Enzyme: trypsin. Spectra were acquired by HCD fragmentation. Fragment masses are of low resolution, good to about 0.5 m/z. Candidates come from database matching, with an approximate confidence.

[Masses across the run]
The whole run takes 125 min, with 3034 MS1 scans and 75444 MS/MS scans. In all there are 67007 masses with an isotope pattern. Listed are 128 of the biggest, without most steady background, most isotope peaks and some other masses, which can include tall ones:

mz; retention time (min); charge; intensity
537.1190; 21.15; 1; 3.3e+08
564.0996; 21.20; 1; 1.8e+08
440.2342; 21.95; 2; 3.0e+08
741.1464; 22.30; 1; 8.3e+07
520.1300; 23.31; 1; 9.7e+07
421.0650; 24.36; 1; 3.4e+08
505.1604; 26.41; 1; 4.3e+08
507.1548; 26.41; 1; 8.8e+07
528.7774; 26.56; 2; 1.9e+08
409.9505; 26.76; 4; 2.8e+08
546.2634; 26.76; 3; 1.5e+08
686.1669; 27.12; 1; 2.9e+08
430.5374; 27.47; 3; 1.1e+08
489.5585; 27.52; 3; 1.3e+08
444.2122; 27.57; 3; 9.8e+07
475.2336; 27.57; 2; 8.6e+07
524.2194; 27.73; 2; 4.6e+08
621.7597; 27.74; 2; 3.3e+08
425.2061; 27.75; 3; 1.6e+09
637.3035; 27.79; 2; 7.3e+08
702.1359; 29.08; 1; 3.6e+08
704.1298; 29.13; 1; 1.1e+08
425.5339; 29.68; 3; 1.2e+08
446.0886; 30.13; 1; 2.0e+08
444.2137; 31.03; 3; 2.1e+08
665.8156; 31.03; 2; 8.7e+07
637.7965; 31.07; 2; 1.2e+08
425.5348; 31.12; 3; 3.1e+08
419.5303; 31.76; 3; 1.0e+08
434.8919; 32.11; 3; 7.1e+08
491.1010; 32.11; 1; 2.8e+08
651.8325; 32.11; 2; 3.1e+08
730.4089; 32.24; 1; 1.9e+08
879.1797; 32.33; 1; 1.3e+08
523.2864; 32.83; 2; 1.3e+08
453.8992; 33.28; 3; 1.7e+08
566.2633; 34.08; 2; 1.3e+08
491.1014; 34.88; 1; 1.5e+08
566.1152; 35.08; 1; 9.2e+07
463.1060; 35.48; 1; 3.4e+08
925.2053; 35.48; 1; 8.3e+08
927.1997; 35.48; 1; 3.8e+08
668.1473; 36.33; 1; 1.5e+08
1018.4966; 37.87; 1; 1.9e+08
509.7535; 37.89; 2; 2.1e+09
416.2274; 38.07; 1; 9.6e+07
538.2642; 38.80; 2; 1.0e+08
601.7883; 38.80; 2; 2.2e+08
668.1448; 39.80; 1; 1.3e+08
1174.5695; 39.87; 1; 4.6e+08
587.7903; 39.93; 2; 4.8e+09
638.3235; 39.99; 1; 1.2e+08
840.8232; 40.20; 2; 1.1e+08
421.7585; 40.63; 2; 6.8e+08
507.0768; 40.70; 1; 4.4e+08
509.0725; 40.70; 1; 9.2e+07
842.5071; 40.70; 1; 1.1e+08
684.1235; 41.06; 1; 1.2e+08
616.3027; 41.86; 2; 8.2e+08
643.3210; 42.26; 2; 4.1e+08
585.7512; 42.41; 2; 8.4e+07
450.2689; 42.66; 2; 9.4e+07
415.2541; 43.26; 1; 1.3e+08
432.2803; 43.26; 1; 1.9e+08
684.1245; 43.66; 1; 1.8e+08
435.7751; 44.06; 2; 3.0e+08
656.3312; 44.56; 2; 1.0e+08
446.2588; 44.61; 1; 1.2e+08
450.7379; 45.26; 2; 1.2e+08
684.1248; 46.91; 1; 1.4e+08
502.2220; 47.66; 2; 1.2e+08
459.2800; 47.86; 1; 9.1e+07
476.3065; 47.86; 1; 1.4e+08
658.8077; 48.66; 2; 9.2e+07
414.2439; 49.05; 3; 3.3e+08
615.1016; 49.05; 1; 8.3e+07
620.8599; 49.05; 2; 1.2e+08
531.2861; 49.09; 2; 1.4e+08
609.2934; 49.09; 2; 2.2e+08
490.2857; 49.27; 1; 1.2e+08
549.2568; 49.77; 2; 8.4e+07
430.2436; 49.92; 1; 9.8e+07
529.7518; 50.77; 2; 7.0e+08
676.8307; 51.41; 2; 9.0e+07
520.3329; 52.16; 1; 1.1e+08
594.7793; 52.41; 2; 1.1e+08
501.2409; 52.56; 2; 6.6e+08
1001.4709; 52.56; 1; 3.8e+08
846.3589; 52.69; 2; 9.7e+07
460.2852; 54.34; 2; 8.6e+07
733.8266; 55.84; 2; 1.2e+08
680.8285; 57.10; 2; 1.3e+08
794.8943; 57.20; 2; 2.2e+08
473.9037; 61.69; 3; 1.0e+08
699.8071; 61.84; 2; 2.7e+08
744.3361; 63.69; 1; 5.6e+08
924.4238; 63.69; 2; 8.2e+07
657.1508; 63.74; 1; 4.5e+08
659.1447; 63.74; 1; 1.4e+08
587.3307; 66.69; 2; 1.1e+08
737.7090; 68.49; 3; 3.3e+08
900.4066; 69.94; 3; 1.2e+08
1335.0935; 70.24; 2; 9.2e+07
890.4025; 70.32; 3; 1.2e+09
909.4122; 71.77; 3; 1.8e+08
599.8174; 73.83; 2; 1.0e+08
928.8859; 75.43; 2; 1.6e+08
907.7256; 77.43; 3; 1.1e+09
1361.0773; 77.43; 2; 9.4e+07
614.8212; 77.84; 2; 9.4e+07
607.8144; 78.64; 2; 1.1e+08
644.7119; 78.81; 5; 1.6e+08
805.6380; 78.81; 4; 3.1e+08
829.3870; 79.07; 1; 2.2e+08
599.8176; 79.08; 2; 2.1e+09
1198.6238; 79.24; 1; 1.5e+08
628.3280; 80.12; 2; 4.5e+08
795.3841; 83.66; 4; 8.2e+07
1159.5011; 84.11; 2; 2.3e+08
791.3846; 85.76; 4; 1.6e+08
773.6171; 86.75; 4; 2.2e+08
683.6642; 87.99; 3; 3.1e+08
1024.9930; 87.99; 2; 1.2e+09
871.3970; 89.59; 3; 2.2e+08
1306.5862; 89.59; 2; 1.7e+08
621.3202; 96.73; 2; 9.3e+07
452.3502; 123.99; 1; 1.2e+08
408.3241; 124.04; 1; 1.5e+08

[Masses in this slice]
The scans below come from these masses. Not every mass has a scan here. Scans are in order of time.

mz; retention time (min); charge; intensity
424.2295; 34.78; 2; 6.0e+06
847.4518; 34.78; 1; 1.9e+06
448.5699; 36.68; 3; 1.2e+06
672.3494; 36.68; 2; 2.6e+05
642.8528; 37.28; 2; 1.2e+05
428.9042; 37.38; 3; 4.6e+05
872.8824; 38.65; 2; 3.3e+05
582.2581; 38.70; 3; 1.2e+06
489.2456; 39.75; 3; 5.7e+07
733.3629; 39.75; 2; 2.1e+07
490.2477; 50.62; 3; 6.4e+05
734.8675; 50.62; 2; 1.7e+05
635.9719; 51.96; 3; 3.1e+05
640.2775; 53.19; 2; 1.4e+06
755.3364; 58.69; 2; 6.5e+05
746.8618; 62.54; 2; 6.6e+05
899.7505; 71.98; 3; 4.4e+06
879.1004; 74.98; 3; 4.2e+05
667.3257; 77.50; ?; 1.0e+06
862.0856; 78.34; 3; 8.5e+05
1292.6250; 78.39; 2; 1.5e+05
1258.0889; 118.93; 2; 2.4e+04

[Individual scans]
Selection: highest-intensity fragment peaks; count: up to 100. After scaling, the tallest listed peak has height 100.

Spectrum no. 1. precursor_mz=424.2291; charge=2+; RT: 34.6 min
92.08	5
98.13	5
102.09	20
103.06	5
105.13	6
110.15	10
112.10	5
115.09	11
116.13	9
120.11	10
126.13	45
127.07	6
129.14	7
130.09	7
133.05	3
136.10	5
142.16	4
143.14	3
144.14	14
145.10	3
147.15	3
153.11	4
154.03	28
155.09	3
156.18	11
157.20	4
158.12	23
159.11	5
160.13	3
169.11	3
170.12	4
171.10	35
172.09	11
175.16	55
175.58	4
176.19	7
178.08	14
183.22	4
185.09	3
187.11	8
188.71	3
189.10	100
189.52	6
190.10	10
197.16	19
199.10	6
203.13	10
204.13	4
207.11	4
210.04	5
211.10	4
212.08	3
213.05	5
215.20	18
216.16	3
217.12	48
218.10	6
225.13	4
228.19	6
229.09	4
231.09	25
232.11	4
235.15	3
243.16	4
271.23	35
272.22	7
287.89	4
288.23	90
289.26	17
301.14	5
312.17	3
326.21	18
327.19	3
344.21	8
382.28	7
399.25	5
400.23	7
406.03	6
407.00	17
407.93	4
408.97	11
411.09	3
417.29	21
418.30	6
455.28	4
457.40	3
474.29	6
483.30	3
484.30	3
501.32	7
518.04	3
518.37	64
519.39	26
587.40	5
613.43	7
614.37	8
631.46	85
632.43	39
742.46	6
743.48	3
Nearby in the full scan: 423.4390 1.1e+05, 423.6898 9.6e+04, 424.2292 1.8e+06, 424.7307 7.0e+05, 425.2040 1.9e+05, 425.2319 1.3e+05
Interpreted peaks: y1 175.16; y2 288.23; y3 417.29; y4 518.37; y5 631.46; b2 217.12; y1-17 158.12; y2-17 271.23; y3-18 399.25; y3-17 400.23; y4-17 501.32; y5-18 613.43; y5-17 614.37; y6-18 742.46; b2-18 199.10; b3-18 312.17; a2 189.10; y3 isotope 418.30; y4 isotope 519.39; y5 isotope 632.43
Interpretation: SEITELR [95%]

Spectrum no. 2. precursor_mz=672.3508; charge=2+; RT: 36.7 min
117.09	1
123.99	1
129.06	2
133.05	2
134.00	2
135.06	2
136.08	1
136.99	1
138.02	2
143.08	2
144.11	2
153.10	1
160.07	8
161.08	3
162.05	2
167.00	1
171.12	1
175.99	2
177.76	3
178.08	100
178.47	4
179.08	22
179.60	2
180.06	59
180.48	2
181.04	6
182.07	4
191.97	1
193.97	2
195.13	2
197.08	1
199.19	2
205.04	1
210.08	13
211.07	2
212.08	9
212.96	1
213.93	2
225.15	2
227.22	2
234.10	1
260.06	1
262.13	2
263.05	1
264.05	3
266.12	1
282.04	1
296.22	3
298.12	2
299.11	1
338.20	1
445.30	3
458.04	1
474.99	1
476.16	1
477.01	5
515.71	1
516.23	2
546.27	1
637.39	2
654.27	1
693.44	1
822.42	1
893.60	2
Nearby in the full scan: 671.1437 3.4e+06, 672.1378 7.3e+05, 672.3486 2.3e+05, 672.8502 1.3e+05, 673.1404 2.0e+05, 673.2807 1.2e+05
Interpreted peaks: y4 445.30; y1-18 129.06; b2-17 210.08; b3-18 296.22; a2 199.19
Interpretation: LLSHAEFTPNSK [90%]

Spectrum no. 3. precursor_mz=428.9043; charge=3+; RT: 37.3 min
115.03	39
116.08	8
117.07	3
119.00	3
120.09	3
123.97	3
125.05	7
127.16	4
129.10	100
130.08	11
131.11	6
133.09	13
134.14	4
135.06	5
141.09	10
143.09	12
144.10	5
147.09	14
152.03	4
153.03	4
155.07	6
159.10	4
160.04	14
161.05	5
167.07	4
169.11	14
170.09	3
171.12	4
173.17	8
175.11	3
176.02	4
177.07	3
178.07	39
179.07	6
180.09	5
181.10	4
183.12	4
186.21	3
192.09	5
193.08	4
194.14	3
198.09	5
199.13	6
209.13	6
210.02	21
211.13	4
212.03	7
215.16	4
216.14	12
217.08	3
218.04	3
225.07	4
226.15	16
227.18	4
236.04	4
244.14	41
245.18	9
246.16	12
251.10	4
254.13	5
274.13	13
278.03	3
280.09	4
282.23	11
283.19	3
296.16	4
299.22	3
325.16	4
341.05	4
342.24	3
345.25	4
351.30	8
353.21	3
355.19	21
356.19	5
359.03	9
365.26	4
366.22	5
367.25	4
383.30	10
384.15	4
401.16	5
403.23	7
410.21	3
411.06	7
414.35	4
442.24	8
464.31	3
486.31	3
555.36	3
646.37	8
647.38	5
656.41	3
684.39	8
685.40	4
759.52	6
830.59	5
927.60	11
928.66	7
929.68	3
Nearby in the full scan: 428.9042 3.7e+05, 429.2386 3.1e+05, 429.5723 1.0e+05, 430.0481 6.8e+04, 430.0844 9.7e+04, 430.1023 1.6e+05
Interpreted peaks: y1 147.09; y2 244.14; y4 486.31; y5 646.37; y8 927.60; y8^2 464.31; b2 143.09; y1-18 129.10; y2-18 226.15; y3-18 355.19; b2-18 125.05; a2 115.03; y8 isotope 928.66
Interpretation: AASKPALC[+57.0215]LEPK [99%]

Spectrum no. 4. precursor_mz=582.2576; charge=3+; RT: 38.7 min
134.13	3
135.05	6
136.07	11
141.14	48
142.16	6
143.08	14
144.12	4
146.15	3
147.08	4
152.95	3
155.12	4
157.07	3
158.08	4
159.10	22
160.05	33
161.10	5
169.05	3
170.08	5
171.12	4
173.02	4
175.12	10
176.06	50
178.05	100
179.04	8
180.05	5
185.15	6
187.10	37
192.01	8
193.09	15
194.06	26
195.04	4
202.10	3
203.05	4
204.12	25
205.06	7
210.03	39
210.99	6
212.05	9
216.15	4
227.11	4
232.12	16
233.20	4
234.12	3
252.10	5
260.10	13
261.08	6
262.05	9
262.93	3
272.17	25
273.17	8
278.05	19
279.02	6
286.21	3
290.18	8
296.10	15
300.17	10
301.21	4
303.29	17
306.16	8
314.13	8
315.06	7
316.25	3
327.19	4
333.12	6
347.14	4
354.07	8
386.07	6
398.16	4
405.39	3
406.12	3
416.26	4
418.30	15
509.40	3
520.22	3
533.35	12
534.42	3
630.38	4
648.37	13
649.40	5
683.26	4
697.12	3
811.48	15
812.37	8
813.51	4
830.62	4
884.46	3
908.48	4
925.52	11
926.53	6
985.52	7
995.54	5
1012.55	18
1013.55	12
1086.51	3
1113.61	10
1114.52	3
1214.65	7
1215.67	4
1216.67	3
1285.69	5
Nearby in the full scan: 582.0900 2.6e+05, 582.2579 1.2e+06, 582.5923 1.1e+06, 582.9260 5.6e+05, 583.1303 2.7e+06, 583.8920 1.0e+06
Interpreted peaks: y2 303.29; y3 418.30; y3^2 210.03; y4 533.35; y5 648.37; y6 811.48; y7 925.52; y8 1012.55; y9 1113.61; y10 1214.65; y11 1285.69; b2 300.17; y5-18 630.38; a2 272.17; imm(Y) 136.07; imm(W) 159.10; y4 isotope 534.42; y5 isotope 649.40; y6 isotope 812.37; y7 isotope 926.53; y8 isotope 1013.55; y9 isotope 1114.52; y10 isotope 1215.67
Interpretation: LWC[+57.0215]ATTSNYDDDRK [98%]

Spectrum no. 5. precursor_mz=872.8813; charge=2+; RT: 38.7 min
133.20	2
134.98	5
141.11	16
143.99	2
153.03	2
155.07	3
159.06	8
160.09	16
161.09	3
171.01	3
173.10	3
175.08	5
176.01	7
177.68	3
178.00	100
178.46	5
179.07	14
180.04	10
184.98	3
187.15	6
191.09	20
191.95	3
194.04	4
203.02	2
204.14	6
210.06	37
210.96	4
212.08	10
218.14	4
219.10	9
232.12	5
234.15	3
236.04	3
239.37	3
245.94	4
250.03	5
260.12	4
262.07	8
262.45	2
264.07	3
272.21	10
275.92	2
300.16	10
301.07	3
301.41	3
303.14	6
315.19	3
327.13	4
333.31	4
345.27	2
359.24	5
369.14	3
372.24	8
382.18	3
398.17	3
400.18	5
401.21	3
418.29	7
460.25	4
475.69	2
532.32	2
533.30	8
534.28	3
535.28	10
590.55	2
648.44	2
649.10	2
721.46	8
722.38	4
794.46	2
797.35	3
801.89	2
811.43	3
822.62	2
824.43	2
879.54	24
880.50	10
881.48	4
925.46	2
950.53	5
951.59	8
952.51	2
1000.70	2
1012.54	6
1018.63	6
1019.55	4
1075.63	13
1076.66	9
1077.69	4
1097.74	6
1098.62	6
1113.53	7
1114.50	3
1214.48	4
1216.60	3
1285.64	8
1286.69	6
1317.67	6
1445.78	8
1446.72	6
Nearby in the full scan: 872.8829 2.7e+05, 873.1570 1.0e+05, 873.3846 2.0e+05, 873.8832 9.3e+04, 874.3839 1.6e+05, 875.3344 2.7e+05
Same neutral mass as scan 4, at another charge and at about the same time. Recurring here: scan 4's y4, y5, y6, y7, y8, y9, y10 and y11.
Interpreted peaks: y3 418.29; y4 533.30; y5 648.44; y6 811.43; y7 925.46; y8 1012.54; y9 1113.53; y10 1214.48; y11 1285.64; b2 300.16; b3 460.25; y6-17 794.46; a2 272.21; imm(W) 159.06; y4 isotope 534.28; y9 isotope 1114.50; y11 isotope 1286.69
Interpretation: LWC[+57.0215]ATTSNYDDDRK [90%]

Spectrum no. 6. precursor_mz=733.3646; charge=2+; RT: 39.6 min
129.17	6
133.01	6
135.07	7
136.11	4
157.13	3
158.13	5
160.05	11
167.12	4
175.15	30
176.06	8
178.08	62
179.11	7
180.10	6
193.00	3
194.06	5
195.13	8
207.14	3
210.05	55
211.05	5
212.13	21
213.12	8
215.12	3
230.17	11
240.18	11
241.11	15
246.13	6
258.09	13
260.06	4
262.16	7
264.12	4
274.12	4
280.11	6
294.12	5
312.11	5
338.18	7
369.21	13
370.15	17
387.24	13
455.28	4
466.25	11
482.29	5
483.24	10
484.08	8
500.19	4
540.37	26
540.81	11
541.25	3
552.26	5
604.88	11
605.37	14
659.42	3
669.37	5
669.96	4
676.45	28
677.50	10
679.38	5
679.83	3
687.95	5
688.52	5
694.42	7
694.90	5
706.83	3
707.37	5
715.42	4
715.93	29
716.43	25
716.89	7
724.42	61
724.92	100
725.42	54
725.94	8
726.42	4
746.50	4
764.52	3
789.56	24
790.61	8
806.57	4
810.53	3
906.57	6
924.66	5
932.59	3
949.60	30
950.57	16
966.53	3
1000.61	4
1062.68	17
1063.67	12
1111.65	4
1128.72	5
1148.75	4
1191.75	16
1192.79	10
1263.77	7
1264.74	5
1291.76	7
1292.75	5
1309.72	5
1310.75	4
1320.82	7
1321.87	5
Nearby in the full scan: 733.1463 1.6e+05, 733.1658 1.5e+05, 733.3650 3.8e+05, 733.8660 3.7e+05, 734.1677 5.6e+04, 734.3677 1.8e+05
Interpreted peaks: y1 175.15; y2 338.18; y3 466.25; y6 806.57; y7 966.53; y8^2 540.37; y9^2 604.88; b2 258.09; b3 387.24; b4 500.19; b8 1000.61; b9 1128.72; b10 1291.76; y1-18 157.13; y1-17 158.13; y5-17 676.45; y6-17 789.56; y8-17 1062.68; y9-17 1191.75; b2-18 240.18; b2-17 241.11; b3-18 369.21; b3-17 370.15; b4-18 482.29; b4-17 483.24; b9-17 1111.65; a2 230.17; precursor-18^2 724.42; y5-17 isotope 677.50; y6-17 isotope 790.61; y8-17 isotope 1063.67; y9-17 isotope 1192.79; b10 isotope 1292.75
Interpretation: QEELC[+57.0215]LARQYR [99%]

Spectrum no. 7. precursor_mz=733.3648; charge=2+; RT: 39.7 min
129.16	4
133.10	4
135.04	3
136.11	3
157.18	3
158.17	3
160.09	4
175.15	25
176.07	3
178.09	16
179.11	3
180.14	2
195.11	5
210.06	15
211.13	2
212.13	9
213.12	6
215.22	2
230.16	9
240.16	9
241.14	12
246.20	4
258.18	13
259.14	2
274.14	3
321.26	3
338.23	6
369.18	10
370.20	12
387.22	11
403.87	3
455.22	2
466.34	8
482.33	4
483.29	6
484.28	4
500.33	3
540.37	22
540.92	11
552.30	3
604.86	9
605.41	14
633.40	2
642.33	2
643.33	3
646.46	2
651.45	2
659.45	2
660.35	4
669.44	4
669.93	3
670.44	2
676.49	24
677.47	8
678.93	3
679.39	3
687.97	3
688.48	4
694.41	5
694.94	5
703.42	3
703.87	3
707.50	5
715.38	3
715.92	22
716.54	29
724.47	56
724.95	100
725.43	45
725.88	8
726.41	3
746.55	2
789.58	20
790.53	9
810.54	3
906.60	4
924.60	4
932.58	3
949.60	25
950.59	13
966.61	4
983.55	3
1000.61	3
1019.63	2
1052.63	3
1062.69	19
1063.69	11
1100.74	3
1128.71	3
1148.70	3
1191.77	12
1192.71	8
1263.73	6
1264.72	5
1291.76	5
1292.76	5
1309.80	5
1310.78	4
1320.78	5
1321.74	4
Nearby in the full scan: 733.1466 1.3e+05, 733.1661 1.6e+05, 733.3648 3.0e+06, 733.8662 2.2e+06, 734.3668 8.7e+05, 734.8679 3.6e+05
Same precursor as scan 6 and at about the same time. Shared peaks include scan 6's b9, b10, y1, y2, y3, y7, y8^2 and y9^2.
Interpreted peaks: y1 175.15; y2 338.23; y3 466.34; y7 966.61; y8^2 540.37; y9^2 604.86; b2 258.18; b3 387.22; b4 500.33; b5 660.35; b8 1000.61; b9 1128.71; b10 1291.76; y1-18 157.18; y1-17 158.17; y2-17 321.26; y5-17 676.49; y6-17 789.58; y7-17 949.60; y8-17 1062.69; y9-17 1191.77; y10-17 1320.78; b2-18 240.16; b2-17 241.14; b3-18 369.18; b3-17 370.20; b4-18 482.33; b4-17 483.29; b5-18 642.33; b5-17 643.33; b8-17 983.55; a2 230.16; precursor-18^2 724.47; y5-17 isotope 677.47; y6-17 isotope 790.53; y7-17 isotope 950.59; y8-17 isotope 1063.69; y9-17 isotope 1192.71; b10 isotope 1292.76; y10-17 isotope 1321.74
Interpretation: QEELC[+57.0215]LARQYR [99%]

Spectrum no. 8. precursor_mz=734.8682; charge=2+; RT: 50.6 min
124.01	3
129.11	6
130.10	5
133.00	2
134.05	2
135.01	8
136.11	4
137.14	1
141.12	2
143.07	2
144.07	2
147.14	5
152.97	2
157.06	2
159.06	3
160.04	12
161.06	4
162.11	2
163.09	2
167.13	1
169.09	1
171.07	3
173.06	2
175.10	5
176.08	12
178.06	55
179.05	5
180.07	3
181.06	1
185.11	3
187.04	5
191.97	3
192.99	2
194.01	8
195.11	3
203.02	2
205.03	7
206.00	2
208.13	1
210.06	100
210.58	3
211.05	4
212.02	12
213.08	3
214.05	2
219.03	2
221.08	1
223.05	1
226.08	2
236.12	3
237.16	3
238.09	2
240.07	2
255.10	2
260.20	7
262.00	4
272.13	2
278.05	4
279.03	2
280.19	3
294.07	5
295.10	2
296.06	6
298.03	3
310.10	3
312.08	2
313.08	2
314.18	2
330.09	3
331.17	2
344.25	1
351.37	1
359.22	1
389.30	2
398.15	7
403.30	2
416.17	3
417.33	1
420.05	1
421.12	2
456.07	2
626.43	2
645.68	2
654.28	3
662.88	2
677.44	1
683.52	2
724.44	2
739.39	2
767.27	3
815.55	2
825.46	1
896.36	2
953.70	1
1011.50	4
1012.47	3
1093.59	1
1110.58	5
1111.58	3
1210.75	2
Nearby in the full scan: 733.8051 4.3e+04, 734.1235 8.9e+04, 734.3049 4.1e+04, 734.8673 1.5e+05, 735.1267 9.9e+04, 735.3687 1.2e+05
Interpreted peaks: y1 147.14; y2 260.20; b2 187.04; b6 654.28; b7 767.27; b8 896.36; b9 1011.50; b10 1110.58; y1-18 129.11; a2 159.06; a7 739.39; b9 isotope 1012.47; b10 isotope 1111.58
Interpretation: DASDQHIEDVVLK [90%]

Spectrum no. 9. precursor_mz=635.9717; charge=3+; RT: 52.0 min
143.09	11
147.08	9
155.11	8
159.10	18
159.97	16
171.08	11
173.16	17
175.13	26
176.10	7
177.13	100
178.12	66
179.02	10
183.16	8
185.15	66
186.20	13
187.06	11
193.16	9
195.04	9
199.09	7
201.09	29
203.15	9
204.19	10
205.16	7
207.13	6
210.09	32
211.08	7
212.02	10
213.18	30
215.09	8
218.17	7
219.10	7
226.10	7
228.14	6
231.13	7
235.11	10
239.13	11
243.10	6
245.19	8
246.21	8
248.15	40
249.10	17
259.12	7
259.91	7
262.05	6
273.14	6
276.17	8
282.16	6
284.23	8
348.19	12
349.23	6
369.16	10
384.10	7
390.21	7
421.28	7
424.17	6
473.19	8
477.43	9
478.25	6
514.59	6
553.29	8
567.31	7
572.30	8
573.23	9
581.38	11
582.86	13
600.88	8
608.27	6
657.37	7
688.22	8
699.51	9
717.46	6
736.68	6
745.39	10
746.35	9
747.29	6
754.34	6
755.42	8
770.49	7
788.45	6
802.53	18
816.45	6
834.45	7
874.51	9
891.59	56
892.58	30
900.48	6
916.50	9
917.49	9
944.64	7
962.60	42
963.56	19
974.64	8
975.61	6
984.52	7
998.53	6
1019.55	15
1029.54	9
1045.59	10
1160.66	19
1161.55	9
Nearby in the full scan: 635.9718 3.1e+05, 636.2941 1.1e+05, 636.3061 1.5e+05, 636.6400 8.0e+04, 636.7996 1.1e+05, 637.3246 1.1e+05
Interpreted peaks: y1 147.08; y2 218.17; y4 390.21; y5 477.43; y6 608.27; y7 745.39; y8 802.53; y9 916.50; y10 1045.59; y11 1160.66; b2 213.18; b3 284.23; a2 185.15
Interpretation: IVAEFSVDENGHMSATAK [99%]

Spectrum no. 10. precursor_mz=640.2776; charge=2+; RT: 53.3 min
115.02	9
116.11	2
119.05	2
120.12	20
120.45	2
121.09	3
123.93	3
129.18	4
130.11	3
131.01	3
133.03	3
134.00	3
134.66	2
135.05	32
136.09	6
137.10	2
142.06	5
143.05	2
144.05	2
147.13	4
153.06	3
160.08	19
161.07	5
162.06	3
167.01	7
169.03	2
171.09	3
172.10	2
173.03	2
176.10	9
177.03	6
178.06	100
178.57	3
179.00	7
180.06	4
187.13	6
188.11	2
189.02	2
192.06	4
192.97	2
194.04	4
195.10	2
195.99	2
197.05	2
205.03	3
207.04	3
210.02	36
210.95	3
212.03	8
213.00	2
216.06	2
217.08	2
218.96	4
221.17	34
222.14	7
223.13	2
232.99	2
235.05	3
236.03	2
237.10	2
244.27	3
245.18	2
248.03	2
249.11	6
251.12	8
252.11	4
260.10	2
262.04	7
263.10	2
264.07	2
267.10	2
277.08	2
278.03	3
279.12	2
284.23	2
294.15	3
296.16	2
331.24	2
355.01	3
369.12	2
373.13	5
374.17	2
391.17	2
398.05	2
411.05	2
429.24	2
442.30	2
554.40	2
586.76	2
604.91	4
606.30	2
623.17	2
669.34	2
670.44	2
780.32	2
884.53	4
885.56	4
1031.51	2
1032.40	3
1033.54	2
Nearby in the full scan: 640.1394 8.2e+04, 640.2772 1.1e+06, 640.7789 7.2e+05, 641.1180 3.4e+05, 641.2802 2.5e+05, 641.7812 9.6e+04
Interpreted peaks: y1 147.13; y2 262.04; y5 669.34; y8 1031.51; b2 249.11; y1-18 129.18; y3-18 373.13; y6-17 780.32; a2 221.17; imm(F) 120.12
Interpretation: TFFSQDYEDK [95%]

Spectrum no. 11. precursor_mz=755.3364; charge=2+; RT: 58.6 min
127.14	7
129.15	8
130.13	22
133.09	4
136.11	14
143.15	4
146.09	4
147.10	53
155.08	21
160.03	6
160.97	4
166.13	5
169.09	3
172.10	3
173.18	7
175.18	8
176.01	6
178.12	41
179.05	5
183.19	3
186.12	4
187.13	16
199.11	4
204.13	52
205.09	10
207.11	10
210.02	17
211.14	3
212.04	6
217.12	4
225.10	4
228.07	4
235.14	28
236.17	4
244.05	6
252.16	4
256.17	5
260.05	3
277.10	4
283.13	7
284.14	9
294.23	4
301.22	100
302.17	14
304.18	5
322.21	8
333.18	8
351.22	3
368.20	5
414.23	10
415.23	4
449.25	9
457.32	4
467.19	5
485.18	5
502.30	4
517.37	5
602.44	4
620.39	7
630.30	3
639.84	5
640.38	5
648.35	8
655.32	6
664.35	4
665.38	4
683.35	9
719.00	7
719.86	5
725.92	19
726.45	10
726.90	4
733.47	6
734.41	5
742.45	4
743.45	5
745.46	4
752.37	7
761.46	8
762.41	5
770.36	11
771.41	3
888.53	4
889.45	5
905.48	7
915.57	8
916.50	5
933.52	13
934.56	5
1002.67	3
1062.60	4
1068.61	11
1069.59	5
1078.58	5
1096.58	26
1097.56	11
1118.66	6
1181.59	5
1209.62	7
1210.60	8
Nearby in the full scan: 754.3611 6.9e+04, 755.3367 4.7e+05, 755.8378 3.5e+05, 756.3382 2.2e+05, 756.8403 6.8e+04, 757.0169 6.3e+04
Interpreted peaks: y1 147.10; y2 204.13; y3 301.22; y4 414.23; b4 449.25; b6 683.35; b7 770.36; b8 933.52; b9 1096.58; b10 1209.62; y1-18 129.15; y1-17 130.13; y2-18 186.12; y3-17 284.14; b7-18 752.37; b9-18 1078.58; a6 655.32; a10 1181.59; b2-18 or y2-17 187.13; imm(Y) 136.11; y4 isotope 415.23; b7 isotope 771.41; b8 isotope 934.56; b9 isotope 1097.56
Interpretation: FGEDPHSYYLPGQ [99%]

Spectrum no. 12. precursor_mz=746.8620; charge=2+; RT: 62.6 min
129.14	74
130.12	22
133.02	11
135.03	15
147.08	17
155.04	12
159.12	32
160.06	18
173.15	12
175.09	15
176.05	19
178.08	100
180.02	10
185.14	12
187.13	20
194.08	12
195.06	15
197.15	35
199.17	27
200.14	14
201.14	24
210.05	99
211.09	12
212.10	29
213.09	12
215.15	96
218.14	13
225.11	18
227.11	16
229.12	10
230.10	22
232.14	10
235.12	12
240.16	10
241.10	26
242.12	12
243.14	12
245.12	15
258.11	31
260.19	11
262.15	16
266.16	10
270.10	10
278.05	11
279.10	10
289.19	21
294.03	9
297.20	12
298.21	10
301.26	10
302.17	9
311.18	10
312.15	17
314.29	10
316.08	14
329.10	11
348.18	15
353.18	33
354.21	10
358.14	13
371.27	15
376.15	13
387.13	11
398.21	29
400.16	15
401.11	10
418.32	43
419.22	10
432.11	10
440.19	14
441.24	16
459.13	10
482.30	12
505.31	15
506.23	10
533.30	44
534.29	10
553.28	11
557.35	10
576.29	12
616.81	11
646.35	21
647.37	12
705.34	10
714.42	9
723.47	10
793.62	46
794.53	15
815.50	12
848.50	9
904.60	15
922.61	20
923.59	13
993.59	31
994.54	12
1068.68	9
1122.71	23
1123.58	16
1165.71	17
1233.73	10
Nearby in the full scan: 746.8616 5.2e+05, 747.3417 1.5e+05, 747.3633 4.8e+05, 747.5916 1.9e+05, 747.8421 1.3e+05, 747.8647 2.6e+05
Interpreted peaks: y1 147.08; y2 218.14; y3 289.19; y4 418.32; y5 533.30; y6 646.35; y7 793.62; y8 922.61; y9 993.59; y10 1122.71; b3 371.27; y1-18 129.14; b2-18 225.11; b3-18 353.18; b4-18 482.30; b5-18 553.28; a2 215.15; y4 isotope 419.22; y5 isotope 534.29; y7 isotope 794.53; y8 isotope 923.59; y9 isotope 994.54; y10 isotope 1123.58
Interpretation: EIQEAEFLDEAAK [99%]

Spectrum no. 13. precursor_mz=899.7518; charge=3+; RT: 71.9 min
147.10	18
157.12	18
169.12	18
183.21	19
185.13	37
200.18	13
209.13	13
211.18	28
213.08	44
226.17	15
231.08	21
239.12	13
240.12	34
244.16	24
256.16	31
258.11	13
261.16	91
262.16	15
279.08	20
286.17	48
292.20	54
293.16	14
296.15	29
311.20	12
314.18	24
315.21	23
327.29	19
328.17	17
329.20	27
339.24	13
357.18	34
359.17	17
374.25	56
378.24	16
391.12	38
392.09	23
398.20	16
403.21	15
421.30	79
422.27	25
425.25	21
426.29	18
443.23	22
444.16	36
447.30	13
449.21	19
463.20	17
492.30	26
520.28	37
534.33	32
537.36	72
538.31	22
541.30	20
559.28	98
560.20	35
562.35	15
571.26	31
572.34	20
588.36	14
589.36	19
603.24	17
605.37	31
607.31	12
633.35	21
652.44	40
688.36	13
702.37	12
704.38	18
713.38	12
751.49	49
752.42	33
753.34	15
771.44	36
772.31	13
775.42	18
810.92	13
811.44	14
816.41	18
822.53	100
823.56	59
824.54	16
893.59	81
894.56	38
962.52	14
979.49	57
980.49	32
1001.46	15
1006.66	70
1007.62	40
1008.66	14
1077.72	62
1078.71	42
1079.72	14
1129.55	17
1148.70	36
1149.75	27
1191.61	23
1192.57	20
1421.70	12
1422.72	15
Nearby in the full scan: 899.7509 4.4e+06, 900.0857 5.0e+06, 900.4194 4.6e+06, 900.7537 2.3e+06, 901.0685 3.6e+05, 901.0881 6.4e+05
Interpreted peaks: y1 147.10; y2 261.16; y3 374.25; y4 537.36; y5 652.44; y6 751.49; y7 822.53; y8 893.59; y8^2 447.30; y9 1006.66; y10 1077.72; y11 1148.70; b2 292.20; b3 421.30; b3^2 211.18; b5 589.36; b8 979.49; b10 1191.61; b12 1421.70; b13^2 775.42; b14^2 810.92; b12-18^2 702.37; b3 isotope 422.27; y4 isotope 538.31; y7 isotope 823.56; y8 isotope 894.56; b8 isotope 980.49; y9 isotope 1007.62; y10 isotope 1078.71; y11 isotope 1149.75; b10 isotope 1192.57
Interpretation: YKEPAC[+57.0215]DDPDTEQAALAAVDYINK [99%]

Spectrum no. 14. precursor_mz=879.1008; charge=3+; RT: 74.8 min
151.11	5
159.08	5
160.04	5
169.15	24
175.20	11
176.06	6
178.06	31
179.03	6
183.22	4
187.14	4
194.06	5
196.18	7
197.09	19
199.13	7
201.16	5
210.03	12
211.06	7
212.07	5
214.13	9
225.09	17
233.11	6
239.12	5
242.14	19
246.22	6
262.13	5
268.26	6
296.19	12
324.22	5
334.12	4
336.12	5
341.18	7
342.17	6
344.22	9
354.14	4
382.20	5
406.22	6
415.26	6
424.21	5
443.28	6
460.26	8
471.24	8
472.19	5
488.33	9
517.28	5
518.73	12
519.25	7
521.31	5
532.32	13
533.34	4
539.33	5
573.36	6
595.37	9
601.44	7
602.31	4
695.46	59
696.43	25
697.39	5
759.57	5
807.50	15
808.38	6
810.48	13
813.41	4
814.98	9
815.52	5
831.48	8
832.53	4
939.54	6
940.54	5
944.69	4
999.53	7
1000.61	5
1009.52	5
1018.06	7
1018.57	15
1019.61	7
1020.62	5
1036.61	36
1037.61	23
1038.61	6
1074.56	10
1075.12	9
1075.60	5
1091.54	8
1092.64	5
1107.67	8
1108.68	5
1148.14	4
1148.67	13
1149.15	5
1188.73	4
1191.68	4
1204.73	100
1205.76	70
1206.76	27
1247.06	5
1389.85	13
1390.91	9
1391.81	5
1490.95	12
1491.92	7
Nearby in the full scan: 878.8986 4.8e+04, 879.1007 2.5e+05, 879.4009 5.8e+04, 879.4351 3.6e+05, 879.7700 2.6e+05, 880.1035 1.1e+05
Interpreted peaks: y1 175.20; y4 532.32; y5 695.46; y6 810.48; y7 939.54; y8 1036.61; y9 1107.67; y10 1204.73; y12 1389.85; y13 1490.95; y17^2 1018.06; y18^2 1074.56; y19^2 1148.14; b2 242.14; b3 341.18; b4 488.33; b5 601.44; a2 214.13; a4 460.26; y4 isotope 533.34; y5 isotope 696.43; y8 isotope 1037.61; y9 isotope 1108.68; y10 isotope 1205.76; y12 isotope 1390.91; y13 isotope 1491.92
Interpretation: [+57.0215]-SPVFLYEDHTGKPAPEDYPLFR [60%]

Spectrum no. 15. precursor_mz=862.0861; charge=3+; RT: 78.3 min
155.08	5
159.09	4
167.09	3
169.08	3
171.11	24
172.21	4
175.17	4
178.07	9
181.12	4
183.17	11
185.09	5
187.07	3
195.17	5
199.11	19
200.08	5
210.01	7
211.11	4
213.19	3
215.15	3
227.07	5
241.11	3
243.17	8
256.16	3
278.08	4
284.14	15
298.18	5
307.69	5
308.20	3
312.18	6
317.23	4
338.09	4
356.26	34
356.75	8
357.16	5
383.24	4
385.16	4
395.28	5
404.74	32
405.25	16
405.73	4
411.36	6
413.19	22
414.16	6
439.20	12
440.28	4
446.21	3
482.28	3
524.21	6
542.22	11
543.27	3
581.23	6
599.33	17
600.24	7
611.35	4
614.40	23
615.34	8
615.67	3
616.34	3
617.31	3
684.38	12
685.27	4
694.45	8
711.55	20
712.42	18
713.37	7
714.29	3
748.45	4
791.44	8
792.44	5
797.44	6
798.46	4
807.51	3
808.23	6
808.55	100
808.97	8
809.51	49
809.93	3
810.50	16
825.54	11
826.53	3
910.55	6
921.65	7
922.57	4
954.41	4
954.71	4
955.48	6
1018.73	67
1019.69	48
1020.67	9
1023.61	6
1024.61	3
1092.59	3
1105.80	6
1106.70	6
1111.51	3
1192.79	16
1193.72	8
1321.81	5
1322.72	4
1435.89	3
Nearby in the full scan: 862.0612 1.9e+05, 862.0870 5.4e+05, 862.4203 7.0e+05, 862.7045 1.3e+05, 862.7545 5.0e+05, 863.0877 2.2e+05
Interpreted peaks: y1 175.17; y3 317.23; y6 614.40; y7 711.55; y7^2 356.26; y8 808.55; y8^2 404.74; y9 921.65; y10 1018.73; y11 1105.80; y12 1192.79; y13 1321.81; b2 241.11; b4 439.20; a2 213.19; b4 isotope 440.28; y6 isotope 615.34; y9 isotope 922.57; y10 isotope 1019.69; y12 isotope 1193.72; y13 isotope 1322.72
Interpretation: [-17.0265]-QEPTPGEEEGILESSPLPPPAEAAR [99%]

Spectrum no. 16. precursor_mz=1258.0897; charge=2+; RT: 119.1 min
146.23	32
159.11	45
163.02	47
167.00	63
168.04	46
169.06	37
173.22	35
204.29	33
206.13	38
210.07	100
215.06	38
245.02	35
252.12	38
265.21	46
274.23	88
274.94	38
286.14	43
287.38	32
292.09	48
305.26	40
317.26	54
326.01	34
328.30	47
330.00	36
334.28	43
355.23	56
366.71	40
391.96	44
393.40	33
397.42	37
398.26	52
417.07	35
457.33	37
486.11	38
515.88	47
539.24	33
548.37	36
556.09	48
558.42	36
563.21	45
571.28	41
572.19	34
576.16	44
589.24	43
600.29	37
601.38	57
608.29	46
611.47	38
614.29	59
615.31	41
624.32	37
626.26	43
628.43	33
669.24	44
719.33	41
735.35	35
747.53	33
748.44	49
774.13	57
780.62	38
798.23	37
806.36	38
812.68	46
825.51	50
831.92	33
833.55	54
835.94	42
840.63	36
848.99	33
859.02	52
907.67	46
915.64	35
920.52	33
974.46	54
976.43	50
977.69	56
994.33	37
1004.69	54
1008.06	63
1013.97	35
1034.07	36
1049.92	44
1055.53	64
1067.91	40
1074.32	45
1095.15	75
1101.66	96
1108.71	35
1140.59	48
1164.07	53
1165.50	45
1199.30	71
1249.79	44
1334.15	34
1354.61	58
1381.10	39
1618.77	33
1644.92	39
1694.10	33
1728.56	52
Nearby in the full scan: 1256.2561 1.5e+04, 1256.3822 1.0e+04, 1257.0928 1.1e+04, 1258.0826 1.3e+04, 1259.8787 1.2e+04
Interpreted peaks: none made
Interpretation: no reliable match

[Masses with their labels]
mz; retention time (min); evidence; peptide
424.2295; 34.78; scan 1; SEITELR
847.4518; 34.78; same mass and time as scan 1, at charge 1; SEITELR
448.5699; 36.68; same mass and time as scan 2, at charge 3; LLSHAEFTPNSK
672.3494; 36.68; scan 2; LLSHAEFTPNSK
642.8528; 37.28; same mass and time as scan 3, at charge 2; AASKPALC[+57.0215]LEPK
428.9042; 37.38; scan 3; AASKPALC[+57.0215]LEPK
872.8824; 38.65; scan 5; LWC[+57.0215]ATTSNYDDDRK
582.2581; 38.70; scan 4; LWC[+57.0215]ATTSNYDDDRK
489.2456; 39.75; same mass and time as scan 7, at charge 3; QEELC[+57.0215]LARQYR
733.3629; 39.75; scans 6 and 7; QEELC[+57.0215]LARQYR
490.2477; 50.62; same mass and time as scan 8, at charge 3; DASDQHIEDVVLK
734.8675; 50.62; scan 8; DASDQHIEDVVLK
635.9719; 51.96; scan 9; IVAEFSVDENGHMSATAK
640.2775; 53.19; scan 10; TFFSQDYEDK
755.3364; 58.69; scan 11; FGEDPHSYYLPGQ
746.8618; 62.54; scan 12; EIQEAEFLDEAAK
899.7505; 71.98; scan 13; YKEPAC[+57.0215]DDPDTEQAALAAVDYINK
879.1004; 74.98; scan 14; [+57.0215]-SPVFLYEDHTGKPAPEDYPLFR (uncertain)
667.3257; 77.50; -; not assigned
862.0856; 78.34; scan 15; [-17.0265]-QEPTPGEEEGILESSPLPPPAEAAR
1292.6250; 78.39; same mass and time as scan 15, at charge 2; [-17.0265]-QEPTPGEEEGILESSPLPPPAEAAR
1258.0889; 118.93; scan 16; not assigned